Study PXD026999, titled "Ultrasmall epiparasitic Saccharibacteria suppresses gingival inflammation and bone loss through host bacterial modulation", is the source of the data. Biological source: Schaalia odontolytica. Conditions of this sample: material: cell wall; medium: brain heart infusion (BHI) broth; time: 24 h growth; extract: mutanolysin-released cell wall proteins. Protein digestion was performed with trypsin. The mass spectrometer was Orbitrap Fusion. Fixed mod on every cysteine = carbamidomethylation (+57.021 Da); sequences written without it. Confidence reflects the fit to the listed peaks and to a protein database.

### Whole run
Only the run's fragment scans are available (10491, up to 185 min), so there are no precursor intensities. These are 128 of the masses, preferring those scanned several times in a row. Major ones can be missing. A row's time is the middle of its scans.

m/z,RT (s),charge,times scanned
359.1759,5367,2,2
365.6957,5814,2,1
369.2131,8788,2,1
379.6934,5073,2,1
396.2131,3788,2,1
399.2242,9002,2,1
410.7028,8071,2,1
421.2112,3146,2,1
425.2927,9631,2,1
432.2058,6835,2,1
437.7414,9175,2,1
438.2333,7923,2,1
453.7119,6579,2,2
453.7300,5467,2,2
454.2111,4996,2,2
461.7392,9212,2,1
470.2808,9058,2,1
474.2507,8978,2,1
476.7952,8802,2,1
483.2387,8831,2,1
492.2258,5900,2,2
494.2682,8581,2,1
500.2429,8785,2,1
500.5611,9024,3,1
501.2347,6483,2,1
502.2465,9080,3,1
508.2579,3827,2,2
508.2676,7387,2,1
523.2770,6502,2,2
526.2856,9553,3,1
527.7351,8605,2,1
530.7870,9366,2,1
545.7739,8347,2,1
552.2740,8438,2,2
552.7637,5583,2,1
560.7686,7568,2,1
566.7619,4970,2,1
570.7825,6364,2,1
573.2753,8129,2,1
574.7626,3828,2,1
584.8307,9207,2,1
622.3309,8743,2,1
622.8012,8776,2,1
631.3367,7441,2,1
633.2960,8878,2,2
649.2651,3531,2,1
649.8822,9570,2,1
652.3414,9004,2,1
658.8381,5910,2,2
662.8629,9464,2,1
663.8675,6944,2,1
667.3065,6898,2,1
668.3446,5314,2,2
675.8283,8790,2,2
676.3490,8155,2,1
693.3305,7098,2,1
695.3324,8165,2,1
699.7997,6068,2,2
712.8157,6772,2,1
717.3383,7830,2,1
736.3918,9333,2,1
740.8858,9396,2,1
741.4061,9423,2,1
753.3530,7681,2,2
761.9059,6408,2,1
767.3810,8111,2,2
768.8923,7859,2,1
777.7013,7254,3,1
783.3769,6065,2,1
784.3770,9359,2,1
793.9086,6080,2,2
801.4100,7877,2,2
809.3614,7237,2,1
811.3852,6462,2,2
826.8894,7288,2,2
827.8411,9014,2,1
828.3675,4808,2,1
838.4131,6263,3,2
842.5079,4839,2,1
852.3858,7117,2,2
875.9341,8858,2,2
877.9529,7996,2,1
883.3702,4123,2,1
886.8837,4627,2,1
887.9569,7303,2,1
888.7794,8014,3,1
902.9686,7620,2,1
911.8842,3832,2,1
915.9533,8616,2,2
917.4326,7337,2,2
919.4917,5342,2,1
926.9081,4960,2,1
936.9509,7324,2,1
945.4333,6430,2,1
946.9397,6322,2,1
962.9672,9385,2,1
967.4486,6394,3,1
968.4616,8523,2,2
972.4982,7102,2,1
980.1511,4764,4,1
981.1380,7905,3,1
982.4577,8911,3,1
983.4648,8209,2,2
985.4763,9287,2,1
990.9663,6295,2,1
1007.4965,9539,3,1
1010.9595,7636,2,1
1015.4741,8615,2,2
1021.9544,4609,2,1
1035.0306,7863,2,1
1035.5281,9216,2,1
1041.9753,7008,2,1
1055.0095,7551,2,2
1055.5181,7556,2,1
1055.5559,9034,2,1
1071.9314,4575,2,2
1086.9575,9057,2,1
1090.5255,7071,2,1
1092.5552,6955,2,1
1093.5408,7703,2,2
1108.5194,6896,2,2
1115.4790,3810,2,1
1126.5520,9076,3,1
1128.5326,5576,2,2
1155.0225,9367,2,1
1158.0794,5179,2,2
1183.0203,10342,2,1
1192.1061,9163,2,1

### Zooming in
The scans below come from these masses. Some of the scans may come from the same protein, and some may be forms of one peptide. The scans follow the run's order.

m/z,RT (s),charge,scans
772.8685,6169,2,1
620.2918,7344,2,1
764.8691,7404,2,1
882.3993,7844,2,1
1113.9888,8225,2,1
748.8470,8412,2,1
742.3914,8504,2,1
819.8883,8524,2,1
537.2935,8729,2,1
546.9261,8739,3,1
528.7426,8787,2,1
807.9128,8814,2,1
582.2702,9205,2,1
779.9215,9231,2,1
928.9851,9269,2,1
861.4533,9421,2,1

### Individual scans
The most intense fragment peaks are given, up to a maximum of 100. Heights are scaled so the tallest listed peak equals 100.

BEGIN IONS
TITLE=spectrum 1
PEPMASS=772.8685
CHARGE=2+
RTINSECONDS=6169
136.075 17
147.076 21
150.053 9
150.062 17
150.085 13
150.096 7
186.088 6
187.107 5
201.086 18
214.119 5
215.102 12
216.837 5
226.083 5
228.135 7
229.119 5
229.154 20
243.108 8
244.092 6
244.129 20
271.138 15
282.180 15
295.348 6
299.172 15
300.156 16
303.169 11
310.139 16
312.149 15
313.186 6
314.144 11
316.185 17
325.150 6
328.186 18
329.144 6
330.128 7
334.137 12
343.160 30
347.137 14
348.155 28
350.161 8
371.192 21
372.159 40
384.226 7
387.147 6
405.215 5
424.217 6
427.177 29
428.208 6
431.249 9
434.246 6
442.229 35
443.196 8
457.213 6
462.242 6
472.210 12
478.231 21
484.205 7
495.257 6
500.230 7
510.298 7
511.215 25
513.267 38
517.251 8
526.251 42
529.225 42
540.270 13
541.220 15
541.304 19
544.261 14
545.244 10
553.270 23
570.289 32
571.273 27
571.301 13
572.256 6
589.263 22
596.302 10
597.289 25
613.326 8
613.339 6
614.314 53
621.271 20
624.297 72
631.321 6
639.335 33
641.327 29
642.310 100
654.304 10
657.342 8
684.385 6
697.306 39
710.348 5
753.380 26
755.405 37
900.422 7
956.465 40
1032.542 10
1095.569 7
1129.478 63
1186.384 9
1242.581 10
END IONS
Assignments:
y2: 147.08
y4: 303.17
y11: 956.47
b5: 589.26
b11: 1129.48
y3-H2O: 186.09
b3-H2O: 372.16
b4-H2O: 443.20
Top hit: ELM(+15.99)AQPDVDGGLVGGA 70%

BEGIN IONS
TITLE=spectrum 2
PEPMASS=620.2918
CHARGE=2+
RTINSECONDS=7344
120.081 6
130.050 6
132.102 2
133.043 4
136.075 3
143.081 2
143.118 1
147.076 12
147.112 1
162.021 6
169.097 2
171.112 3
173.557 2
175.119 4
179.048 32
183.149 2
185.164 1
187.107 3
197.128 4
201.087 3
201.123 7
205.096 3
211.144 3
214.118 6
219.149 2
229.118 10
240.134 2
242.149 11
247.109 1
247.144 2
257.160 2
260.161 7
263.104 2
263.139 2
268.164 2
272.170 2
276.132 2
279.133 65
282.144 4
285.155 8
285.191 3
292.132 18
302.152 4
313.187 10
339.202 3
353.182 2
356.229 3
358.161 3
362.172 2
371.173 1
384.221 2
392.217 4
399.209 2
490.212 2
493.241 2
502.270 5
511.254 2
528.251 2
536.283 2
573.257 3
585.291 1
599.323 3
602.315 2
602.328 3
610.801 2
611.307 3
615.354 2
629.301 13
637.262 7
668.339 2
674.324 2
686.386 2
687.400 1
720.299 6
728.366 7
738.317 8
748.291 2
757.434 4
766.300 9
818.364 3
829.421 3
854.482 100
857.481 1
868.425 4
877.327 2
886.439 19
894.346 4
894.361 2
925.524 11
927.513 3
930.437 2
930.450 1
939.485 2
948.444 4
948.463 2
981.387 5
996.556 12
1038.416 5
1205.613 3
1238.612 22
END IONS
Assignments:
y1: 179.05
y2: 292.13
y4: 502.27
b2: 247.14
b3: 362.17
b6: 637.26
b7: 738.32
b9: 948.44
b7-H2O: 720.30
b9-H2O: 930.44
a2: 219.15
immonium F: 120.08
immonium C(cam): 133.04
Top hit: VFDAGM(+15.99)TPILC 99%

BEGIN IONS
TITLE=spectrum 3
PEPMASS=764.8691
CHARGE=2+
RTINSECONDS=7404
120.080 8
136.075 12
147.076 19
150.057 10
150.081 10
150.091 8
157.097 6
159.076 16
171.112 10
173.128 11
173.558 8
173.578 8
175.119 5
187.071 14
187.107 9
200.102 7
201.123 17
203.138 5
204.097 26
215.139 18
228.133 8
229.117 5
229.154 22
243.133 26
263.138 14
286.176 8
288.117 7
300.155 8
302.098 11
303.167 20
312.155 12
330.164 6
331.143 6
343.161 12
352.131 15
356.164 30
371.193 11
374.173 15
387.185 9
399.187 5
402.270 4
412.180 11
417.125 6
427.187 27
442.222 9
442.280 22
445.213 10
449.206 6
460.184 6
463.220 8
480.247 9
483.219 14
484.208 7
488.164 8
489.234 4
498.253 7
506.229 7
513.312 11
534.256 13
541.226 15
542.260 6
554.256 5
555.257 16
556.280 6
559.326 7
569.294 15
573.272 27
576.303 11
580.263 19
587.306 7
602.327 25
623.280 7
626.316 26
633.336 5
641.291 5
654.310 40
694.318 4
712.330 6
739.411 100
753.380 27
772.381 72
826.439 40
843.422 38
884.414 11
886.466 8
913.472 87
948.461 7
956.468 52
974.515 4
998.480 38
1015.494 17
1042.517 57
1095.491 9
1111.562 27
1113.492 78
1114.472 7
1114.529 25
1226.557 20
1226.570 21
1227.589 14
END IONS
Assignments:
y2: 147.08
y3: 204.10
y4: 303.17
y11: 956.47
b2: 243.13
b3: 374.17
b4: 445.21
b5: 573.27
b8: 884.41
b11: 1113.49
b12: 1226.57
b3-H2O: 356.16
b5-H2O: 555.26
b11-H2O: 1095.49
a2: 215.14
internal GGL: 228.13
internal PDV: 312.16
internal MAQ: 331.14
internal DGGL: 343.16
internal AQPD: 412.18
internal PDVDGG: 541.23
Top hit: ELMAQPDVDGGLVGGA 99%

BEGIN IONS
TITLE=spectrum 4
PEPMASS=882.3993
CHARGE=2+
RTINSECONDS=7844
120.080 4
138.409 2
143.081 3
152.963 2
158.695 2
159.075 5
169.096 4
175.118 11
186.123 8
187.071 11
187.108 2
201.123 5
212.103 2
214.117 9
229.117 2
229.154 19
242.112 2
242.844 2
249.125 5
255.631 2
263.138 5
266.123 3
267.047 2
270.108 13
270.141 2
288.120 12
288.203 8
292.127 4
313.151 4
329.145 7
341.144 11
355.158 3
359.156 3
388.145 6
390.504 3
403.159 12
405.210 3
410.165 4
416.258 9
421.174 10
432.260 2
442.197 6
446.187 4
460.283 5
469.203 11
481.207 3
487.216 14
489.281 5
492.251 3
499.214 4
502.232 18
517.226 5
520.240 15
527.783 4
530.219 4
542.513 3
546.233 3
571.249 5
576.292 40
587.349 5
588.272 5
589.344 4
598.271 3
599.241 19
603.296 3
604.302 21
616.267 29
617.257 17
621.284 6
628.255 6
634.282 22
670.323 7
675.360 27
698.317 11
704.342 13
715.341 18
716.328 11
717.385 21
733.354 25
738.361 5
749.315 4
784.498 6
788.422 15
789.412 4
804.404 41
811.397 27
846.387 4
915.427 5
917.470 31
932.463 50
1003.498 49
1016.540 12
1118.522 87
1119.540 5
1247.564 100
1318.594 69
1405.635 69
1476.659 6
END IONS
Assignments:
y1: 175.12
y2: 288.20
y4: 416.26
y5: 576.29
y6: 675.36
y7: 804.40
y8: 932.46
y9: 1003.50
y10: 1118.52
y11: 1247.56
y12: 1318.59
y13: 1405.64
y14: 1476.66
b2: 187.07
b3: 288.12
b4: 359.16
b5: 446.19
b6: 517.23
y8-NH3: 915.43
b3-H2O: 270.11
b4-H2O: 341.14
b6-H2O: 499.21
b7-H2O: 628.26
a2: 159.08
internal EV-CO: 201.12
internal EV: 229.12
internal AQE: 329.15
Top hit: GETASAEDAQEVCGAIR 99%

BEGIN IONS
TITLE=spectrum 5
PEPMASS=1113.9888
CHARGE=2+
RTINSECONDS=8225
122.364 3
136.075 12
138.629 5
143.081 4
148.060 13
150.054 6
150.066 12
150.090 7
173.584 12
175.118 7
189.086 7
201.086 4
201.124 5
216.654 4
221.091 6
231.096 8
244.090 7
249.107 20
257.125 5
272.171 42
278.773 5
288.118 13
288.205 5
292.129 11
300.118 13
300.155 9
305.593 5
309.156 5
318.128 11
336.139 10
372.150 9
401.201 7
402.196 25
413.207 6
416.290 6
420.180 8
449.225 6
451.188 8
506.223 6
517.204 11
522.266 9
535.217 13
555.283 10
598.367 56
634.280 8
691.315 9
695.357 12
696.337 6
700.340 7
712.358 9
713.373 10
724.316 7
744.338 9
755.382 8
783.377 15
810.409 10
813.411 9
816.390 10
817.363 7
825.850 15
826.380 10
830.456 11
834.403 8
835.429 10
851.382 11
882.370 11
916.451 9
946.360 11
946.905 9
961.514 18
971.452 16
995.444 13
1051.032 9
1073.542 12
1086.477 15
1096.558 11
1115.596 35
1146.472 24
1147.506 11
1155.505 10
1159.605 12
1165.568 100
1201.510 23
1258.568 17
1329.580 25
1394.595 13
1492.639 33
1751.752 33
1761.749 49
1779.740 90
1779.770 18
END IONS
Assignments:
y1: 148.06
y2: 249.11
y3: 336.14
y4: 449.23
b2: 221.09
b3: 292.13
b4: 420.18
b5: 535.22
b6: 634.28
b8: 834.40
b9: 971.45
b10: 1086.48
y2-H2O: 231.10
y3-H2O: 318.13
y19-NH3 2+: 995.44
b5-H2O: 517.20
b8-H2O: 816.39
b8-NH3: 817.36
b17-NH3: 1761.75
immonium Y: 136.08
Top hit: YGAQDVSIHDNGAYTGEISTE 99%

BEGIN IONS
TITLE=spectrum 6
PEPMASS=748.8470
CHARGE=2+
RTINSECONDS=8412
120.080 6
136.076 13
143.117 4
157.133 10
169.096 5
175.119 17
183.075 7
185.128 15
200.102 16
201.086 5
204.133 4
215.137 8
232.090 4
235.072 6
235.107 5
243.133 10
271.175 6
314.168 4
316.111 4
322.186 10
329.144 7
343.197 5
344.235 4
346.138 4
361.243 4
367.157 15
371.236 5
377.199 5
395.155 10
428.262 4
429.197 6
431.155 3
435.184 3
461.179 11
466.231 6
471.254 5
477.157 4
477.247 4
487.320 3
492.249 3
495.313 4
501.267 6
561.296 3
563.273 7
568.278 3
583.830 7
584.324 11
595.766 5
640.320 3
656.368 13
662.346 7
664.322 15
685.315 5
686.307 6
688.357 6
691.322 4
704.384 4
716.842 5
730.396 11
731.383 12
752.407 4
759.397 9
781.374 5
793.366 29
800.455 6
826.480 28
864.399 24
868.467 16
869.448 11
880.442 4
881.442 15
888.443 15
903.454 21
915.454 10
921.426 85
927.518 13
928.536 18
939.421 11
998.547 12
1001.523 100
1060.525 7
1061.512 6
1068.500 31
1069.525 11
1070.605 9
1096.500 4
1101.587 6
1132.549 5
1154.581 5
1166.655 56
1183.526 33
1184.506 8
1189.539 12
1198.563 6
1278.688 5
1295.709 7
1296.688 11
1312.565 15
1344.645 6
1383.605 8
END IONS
Assignments:
y1: 175.12
y4: 492.25
y5: 563.27
y6: 664.32
y7: 793.37
y8: 864.40
y9: 921.43
y10: 1068.50
y11: 1183.53
y12: 1312.57
y13: 1383.61
b2: 185.13
b3: 314.17
b4: 429.20
b7-H2O: 686.31
a2: 157.13
internal AED: 316.11
immonium F: 120.08
Top hit: LAEDFGAETAESTR 99%

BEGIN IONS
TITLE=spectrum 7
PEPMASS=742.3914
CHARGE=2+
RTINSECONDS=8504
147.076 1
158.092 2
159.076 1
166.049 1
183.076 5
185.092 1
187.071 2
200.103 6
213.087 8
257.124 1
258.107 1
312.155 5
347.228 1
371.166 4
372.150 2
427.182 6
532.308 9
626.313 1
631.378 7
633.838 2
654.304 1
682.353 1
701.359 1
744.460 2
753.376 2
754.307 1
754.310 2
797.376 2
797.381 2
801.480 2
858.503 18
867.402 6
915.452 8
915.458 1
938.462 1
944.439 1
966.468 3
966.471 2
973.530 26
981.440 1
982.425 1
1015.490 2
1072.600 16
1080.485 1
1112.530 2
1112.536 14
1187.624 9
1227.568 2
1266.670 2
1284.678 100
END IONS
Assignments:
y3: 347.23
y6: 532.31
y7: 631.38
y8: 744.46
y9: 801.48
y10: 858.50
y11: 973.53
y12: 1072.60
y13: 1187.62
y14: 1284.68
b2: 200.10
y14-H2O: 1266.67
y14-H2O 2+: 633.84
b2-NH3: 183.08
internal AS: 159.08
internal PD-CO: 185.09
internal PD: 213.09
internal PDV: 312.16
internal PDVD: 427.18
Top hit: AQPDVDGGLVGGASLK 99%

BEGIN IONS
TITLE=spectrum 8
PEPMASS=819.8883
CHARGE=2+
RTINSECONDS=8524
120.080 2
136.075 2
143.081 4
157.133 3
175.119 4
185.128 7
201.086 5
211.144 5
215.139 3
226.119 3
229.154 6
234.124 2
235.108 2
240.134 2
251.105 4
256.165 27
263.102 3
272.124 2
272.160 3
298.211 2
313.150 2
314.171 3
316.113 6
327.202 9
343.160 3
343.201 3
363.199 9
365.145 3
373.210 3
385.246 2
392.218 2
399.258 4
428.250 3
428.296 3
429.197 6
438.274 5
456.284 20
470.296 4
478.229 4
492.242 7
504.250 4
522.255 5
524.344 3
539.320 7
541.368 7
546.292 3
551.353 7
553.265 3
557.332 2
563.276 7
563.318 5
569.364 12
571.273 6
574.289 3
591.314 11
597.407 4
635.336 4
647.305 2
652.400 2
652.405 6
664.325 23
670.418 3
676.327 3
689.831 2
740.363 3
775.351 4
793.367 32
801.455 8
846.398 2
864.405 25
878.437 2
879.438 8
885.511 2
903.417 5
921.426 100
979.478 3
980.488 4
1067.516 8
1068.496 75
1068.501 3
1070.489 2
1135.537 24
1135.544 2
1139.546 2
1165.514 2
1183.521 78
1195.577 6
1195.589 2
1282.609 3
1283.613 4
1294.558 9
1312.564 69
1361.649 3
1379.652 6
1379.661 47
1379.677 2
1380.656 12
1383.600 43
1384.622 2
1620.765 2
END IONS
Relative to scan 6, the neutral mass is about 142.08 Da heavier. The peaks in common include that scan's y6, y7, y8, y9, y10, y11, y12 and y13. Moved by the same mass: scan 6's b2 to 327.20 (b4 here), b4 to 571.27 (b6 here).
Assignments:
y1: 175.12
y3: 363.20
y4: 492.24
y5: 563.28
y6: 664.33
y7: 793.37
y8: 864.41
y9: 921.43
y10: 1068.50
y11: 1183.52
y12: 1312.56
y13: 1383.60
b2: 143.08
b3: 256.17
b4: 327.20
b6: 571.27
b9: 846.40
y6-NH3: 647.31
y9-H2O: 903.42
y11-H2O: 1165.51
y12-H2O: 1294.56
b6-H2O: 553.27
internal AL-CO: 157.13
internal AL: 185.13
internal AE: 201.09
internal DF-CO: 235.11
internal DF: 263.10
internal LAE: 314.17
internal AED: 316.11
internal LAED: 429.20
immonium F: 120.08
Top hit: AALAEDFGAETAESTR 99%

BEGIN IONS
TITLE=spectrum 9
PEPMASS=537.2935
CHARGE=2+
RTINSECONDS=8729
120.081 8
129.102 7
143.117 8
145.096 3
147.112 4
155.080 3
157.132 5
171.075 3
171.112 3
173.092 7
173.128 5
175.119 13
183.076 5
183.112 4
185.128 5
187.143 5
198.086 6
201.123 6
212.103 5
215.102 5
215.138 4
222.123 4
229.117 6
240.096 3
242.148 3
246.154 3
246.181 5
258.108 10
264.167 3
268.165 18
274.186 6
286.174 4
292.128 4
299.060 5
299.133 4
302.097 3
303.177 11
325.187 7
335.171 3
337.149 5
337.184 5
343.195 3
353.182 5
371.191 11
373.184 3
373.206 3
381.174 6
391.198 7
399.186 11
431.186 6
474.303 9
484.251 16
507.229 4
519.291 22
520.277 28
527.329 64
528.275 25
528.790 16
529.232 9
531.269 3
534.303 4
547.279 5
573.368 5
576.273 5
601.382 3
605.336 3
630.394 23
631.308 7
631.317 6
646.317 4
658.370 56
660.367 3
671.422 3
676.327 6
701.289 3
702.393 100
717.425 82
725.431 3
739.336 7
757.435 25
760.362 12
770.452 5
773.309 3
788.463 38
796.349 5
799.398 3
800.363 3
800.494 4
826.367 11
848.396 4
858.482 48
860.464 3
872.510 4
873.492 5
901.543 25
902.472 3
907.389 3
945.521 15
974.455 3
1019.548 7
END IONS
Assignments:
y1: 175.12
y2: 246.15
y5: 527.33
y5 2+: 264.17
y6: 658.37
y7: 757.44
y8: 858.48
y9: 945.52
b2-H2O: 198.09
b3-H2O: 299.13
b4-NH3: 399.19
Top hit: QSTVMPAIAR 99%

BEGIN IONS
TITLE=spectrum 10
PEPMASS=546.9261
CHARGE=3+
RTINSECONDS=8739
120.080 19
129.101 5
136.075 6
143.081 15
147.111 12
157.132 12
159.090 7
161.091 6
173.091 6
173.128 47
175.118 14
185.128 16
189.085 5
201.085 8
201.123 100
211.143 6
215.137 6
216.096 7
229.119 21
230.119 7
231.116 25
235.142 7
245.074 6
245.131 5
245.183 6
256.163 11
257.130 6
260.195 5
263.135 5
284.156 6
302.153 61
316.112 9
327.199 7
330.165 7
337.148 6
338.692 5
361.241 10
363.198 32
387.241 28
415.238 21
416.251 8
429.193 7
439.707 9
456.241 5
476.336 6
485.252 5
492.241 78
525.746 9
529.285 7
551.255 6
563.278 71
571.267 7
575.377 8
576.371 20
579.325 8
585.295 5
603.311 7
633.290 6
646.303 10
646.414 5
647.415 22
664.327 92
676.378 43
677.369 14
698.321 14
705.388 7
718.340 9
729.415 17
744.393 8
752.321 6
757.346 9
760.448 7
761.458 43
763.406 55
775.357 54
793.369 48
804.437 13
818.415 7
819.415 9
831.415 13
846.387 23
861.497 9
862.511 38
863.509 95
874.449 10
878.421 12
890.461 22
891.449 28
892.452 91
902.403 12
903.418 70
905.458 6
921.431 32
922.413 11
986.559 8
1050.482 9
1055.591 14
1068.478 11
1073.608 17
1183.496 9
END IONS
Same neutral mass as scan 8, in a different charge state, but 4 min later. Recurring here: scan 8's y1, y3, y4, y5, y6, y7, y9 and y10.
Assignments:
y1: 175.12
y3: 363.20
y4: 492.24
y5: 563.28
y6: 664.33
y7: 793.37
y9: 921.43
y10: 1068.48
b2: 143.08
b3: 256.16
b4: 327.20
b5: 456.24
b6: 571.27
b7: 718.34
b8: 775.36
b9: 846.39
y6-H2O: 646.30
y9-H2O: 903.42
y10-H2O: 1050.48
y10-H2O 2+: 525.75
b8-H2O: 757.35
internal AED: 316.11
immonium F: 120.08
Top hit: AALAEDFGAETAESTR 99%

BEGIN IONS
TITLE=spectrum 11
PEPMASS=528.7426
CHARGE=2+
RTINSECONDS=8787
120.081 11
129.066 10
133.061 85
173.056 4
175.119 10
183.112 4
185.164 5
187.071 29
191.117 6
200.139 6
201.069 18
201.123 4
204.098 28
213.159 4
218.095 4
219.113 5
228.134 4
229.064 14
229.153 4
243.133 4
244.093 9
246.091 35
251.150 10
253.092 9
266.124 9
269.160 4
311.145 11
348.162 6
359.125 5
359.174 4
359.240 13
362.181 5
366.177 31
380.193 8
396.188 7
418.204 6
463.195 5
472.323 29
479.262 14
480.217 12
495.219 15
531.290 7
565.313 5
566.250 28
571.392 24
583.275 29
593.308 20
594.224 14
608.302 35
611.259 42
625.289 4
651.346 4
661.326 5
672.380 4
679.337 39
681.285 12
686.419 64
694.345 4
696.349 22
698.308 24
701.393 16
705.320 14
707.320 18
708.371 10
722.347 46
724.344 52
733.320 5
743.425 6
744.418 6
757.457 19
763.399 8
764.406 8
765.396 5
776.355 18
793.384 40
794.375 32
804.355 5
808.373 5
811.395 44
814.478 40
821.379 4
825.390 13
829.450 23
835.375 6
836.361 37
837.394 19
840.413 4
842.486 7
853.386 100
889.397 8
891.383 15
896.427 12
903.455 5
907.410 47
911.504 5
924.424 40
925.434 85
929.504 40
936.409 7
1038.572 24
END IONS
Assignments:
y1: 133.06
y2: 204.10
y6: 698.31
y7: 811.40
y8: 925.43
b2: 246.09
b3: 359.17
b5: 611.26
b6: 724.34
b7: 853.39
b8: 924.42
y2-NH3: 187.07
y5-NH3: 566.25
y6-NH3: 681.29
y7-H2O: 793.38
b2-NH3: 229.06
b6-NH3: 707.32
b7-H2O: 835.38
b7-NH3: 836.36
a2: 218.10
a6: 696.35
a7: 825.39
a8: 896.43
internal NL-CO: 200.14
internal NL: 228.13
internal LE: 243.13
internal HL: 251.15
internal DH: 253.09
internal HLE-H2O: 362.18
internal LDH: 366.18
internal HLE: 380.19
internal LDHL: 479.26
internal NLDH: 480.22
internal DHLE: 495.22
Top hit: MNLDHLEAN 99%

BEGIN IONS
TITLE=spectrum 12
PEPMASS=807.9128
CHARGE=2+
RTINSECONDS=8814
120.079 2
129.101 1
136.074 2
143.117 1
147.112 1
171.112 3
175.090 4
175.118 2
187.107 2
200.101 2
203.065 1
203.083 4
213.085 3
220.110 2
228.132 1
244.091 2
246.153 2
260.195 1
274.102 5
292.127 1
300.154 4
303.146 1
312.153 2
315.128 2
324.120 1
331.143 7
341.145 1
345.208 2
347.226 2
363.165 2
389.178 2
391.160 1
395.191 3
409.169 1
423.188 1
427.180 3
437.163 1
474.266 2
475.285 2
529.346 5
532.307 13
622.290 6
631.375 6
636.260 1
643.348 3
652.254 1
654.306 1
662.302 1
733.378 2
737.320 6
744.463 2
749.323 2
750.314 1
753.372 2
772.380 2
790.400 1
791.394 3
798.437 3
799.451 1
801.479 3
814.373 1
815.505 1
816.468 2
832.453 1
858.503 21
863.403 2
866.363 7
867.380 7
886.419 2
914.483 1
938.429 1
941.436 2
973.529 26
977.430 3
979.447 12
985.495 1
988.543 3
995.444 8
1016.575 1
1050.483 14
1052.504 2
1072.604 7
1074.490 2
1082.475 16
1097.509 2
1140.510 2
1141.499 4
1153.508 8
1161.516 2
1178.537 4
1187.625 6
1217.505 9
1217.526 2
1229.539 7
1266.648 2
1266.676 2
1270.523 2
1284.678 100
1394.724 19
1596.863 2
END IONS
Relative to scan 7, the neutral mass is about 131.04 Da heavier. Shared peaks include that scan's y7, y8, y9, y10, y11, y12, y13 and y14. Shifted by that mass: that scan's b2 to 331.14 (b3 here).
Assignments:
y1: 147.11
y2: 260.20
y3: 347.23
y5: 475.29
y6: 532.31
y7: 631.38
y8: 744.46
y9: 801.48
y10: 858.50
y11: 973.53
y12: 1072.60
y13: 1187.63
y14: 1284.68
b2: 203.08
b3: 331.14
y1-H2O: 129.10
y14-H2O: 1266.68
y15-H2O: 1394.72
y16-H2O 2+: 733.38
a2: 175.09
a3: 303.15
internal GL-CO: 143.12
internal GL: 171.11
internal AQ: 200.10
internal PD: 213.09
internal GGL: 228.13
internal PDV: 312.15
internal QPD: 341.15
internal PDVD: 427.18
Top hit: MAQPDVDGGLVGGASLK 99%

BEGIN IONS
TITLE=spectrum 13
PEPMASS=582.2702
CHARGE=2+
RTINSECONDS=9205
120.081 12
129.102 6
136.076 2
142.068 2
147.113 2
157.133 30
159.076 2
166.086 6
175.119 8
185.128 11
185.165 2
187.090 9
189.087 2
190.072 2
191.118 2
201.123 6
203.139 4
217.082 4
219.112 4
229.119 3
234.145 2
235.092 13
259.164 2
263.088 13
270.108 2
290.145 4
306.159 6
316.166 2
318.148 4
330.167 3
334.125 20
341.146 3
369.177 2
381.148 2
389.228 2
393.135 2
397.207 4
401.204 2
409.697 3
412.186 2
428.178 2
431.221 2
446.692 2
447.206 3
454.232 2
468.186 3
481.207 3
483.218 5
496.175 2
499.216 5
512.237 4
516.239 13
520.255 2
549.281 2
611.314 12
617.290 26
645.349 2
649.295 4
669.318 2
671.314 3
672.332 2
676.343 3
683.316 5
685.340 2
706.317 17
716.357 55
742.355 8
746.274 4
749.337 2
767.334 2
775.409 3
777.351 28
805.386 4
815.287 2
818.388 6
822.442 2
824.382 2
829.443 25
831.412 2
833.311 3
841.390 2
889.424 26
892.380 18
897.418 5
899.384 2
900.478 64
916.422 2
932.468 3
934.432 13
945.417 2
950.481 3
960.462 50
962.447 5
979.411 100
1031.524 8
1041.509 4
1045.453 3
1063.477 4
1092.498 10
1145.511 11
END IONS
Assignments:
y1: 147.11
y2: 234.15
y3: 397.21
y4: 512.24
y5: 649.30
y6: 706.32
y7: 777.35
y8: 892.38
y8 2+: 446.69
y9: 979.41
y10: 1092.50
b2: 185.13
b8: 767.33
y1-H2O: 129.10
y9-H2O 2+: 481.21
b4-H2O: 369.18
a2: 157.13
immonium Y: 136.08
Top hit: ALSDAGHDYSK 99%

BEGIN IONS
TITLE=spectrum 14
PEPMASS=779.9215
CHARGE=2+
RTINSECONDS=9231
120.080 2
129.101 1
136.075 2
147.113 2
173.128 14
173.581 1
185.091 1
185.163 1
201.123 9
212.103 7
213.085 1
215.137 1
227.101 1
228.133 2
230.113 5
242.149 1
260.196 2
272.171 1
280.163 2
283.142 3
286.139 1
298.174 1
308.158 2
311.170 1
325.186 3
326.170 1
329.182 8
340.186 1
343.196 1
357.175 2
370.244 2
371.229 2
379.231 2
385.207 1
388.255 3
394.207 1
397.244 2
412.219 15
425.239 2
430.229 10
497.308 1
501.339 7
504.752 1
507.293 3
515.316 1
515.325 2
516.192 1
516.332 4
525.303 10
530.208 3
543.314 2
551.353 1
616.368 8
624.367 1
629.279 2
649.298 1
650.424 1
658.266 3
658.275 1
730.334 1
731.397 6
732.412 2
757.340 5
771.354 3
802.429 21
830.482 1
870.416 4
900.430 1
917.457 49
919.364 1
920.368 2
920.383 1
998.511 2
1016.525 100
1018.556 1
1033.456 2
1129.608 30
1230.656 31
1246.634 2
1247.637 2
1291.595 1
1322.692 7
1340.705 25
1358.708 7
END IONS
Assignments:
y1: 147.11
y2: 260.20
y3: 388.26
y4: 501.34
y5: 616.37
y6: 731.40
y7: 802.43
y8: 917.46
y9: 1016.53
y10: 1129.61
y11: 1230.66
y12: 1358.71
b2: 201.12
b3: 329.18
b4: 430.23
b5: 543.31
y1-H2O: 129.10
y3-H2O: 370.24
y3-NH3: 371.23
y8-NH3: 900.43
y9-H2O: 998.51
y12-H2O: 1340.71
b3-H2O: 311.17
b4-H2O: 412.22
b5-H2O: 525.30
b6-H2O: 624.37
a2: 173.13
a5: 515.32
internal QT-H2O: 212.10
internal TI: 215.14
internal VQ: 228.13
internal QT: 230.11
internal LQ: 242.15
internal VDA: 286.14
internal QTI-H2O: 325.19
internal QTI: 343.20
internal DLQ: 357.18
Top hit: TVQTIVDADDLQIK 99%

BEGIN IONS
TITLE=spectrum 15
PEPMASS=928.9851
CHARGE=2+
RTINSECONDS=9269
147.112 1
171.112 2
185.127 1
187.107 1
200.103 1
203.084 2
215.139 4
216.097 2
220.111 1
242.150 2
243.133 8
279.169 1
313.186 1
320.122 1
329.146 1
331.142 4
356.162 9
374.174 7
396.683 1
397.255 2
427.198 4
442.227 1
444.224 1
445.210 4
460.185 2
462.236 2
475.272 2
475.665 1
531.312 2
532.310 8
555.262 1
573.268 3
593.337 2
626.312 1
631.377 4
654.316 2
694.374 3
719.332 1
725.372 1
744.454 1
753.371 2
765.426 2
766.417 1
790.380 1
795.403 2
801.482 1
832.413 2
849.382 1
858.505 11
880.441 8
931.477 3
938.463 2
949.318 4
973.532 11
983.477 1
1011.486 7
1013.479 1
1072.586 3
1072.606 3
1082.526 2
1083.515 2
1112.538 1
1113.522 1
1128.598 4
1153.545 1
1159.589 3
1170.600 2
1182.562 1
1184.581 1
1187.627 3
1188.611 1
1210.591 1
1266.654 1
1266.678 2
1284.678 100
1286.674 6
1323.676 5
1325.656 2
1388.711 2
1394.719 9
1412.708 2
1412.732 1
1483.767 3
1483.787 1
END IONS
Against scan 12, this peptide measures about 242.14 Da heavier. Shared peaks include that scan's y7, y8, y9, y10, y11, y12, y13 and y14.
Assignments:
y1: 147.11
y6: 532.31
y7: 631.38
y8: 744.45
y9: 801.48
y10: 858.51
y11: 973.53
y12: 1072.61
y13: 1187.63
y14: 1284.68
y15: 1412.73
y16: 1483.77
b2: 243.13
b3: 374.17
b4: 445.21
b5: 573.27
b13: 1325.66
y13-NH3: 1170.60
y14-H2O: 1266.68
y15-H2O: 1394.72
b3-H2O: 356.16
b4-H2O: 427.20
b5-H2O: 555.26
a2: 215.14
internal GL: 171.11
internal AQ: 200.10
internal MA: 203.08
internal GAS: 216.10
internal VDGG: 329.15
internal MAQ: 331.14
internal LMAQ: 444.22
Top hit: ELMAQPDVDGGLVGGASLK 90%

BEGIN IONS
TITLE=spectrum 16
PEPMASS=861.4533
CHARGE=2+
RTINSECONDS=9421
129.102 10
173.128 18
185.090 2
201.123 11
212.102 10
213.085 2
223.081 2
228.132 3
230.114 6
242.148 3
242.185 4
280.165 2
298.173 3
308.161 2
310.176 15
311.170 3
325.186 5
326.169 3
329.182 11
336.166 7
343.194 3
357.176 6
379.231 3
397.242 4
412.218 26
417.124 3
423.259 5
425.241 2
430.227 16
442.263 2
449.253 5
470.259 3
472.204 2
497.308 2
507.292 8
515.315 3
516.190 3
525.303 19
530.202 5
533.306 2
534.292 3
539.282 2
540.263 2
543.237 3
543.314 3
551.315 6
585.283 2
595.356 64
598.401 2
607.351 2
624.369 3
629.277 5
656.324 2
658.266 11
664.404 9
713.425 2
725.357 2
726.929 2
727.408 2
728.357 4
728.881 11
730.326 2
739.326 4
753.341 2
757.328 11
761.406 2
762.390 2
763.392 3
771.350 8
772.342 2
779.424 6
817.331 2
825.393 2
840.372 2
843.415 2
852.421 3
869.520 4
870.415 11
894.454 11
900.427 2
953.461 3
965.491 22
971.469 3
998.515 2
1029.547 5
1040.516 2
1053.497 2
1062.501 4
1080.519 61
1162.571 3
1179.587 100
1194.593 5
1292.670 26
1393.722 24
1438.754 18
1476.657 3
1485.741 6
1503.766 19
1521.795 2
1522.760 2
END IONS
Against scan 14, this peptide measures about 163.06 Da heavier. The peaks in common include scan 14's b2, b3, b4 and b5. Shifted by that mass: that scan's y1 to 310.18 (y2 here), y2 to 423.26 (y3 here), y3 to 551.32 (y4 here), y4 to 664.40 (y5 here), y5 to 779.42 (y6 here).
Assignments:
y2: 310.18
y3: 423.26
y4: 551.32
y5: 664.40
y6: 779.42
y7: 894.45
y8: 965.49
y9: 1080.52
y10: 1179.59
y11: 1292.67
y12: 1393.72
y13: 1521.80
b2: 201.12
b3: 329.18
b4: 430.23
b5: 543.31
y4-H2O: 533.31
y4-NH3: 534.29
y9-H2O: 1062.50
y10-NH3: 1162.57
y13-H2O: 1503.77
b3-H2O: 311.17
b4-H2O: 412.22
b5-H2O: 525.30
b6-H2O: 624.37
a2: 173.13
a5: 515.32
internal QT-H2O: 212.10
internal VQ: 228.13
internal QT: 230.11
internal LQ: 242.15
internal IK: 242.19
internal DLQ: 357.18
internal DADD: 417.12
internal VQTI: 442.26
internal DLQI: 470.26
internal DDLQ: 472.20
Top hit: TVQTIVDADDLQIKY 99%

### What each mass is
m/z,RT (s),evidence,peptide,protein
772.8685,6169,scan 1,ELM(+15.99)AQPDVDGGLVGGA (uncertain),"tpiA, if the peptide is right"
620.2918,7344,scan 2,VFDAGM(+15.99)TPILC,tpiA
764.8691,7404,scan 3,ELMAQPDVDGGLVGGA,tpiA
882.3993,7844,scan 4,GETASAEDAQEVCGAIR,tpiA
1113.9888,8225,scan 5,YGAQDVSIHDNGAYTGEISTE,tpiA
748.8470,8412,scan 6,LAEDFGAETAESTR,tpiA
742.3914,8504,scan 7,AQPDVDGGLVGGASLK,tpiA
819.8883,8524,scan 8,AALAEDFGAETAESTR,tpiA
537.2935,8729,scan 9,QSTVMPAIAR,menG
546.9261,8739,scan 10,AALAEDFGAETAESTR,tpiA
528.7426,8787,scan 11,MNLDHLEAN,tpiA
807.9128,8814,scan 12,MAQPDVDGGLVGGASLK,tpiA
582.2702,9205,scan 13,ALSDAGHDYSK,tpiA
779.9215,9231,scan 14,TVQTIVDADDLQIK,tpiA
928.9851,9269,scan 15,ELMAQPDVDGGLVGGASLK,tpiA
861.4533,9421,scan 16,TVQTIVDADDLQIKY,tpiA

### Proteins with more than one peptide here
- Scans 2, 3, 4, 5, 6, 7, 8, 10, 11, 12, 13, 14, 15 and 16: 13 peptides of Triosephosphate isomerase (tpiA, A0A2I1I2R8). These scans cover residues 13-21, 30-40, 54-88, 123-133, 182-214 and 228-246 of its 258 residues. Scan 1 may belong here too.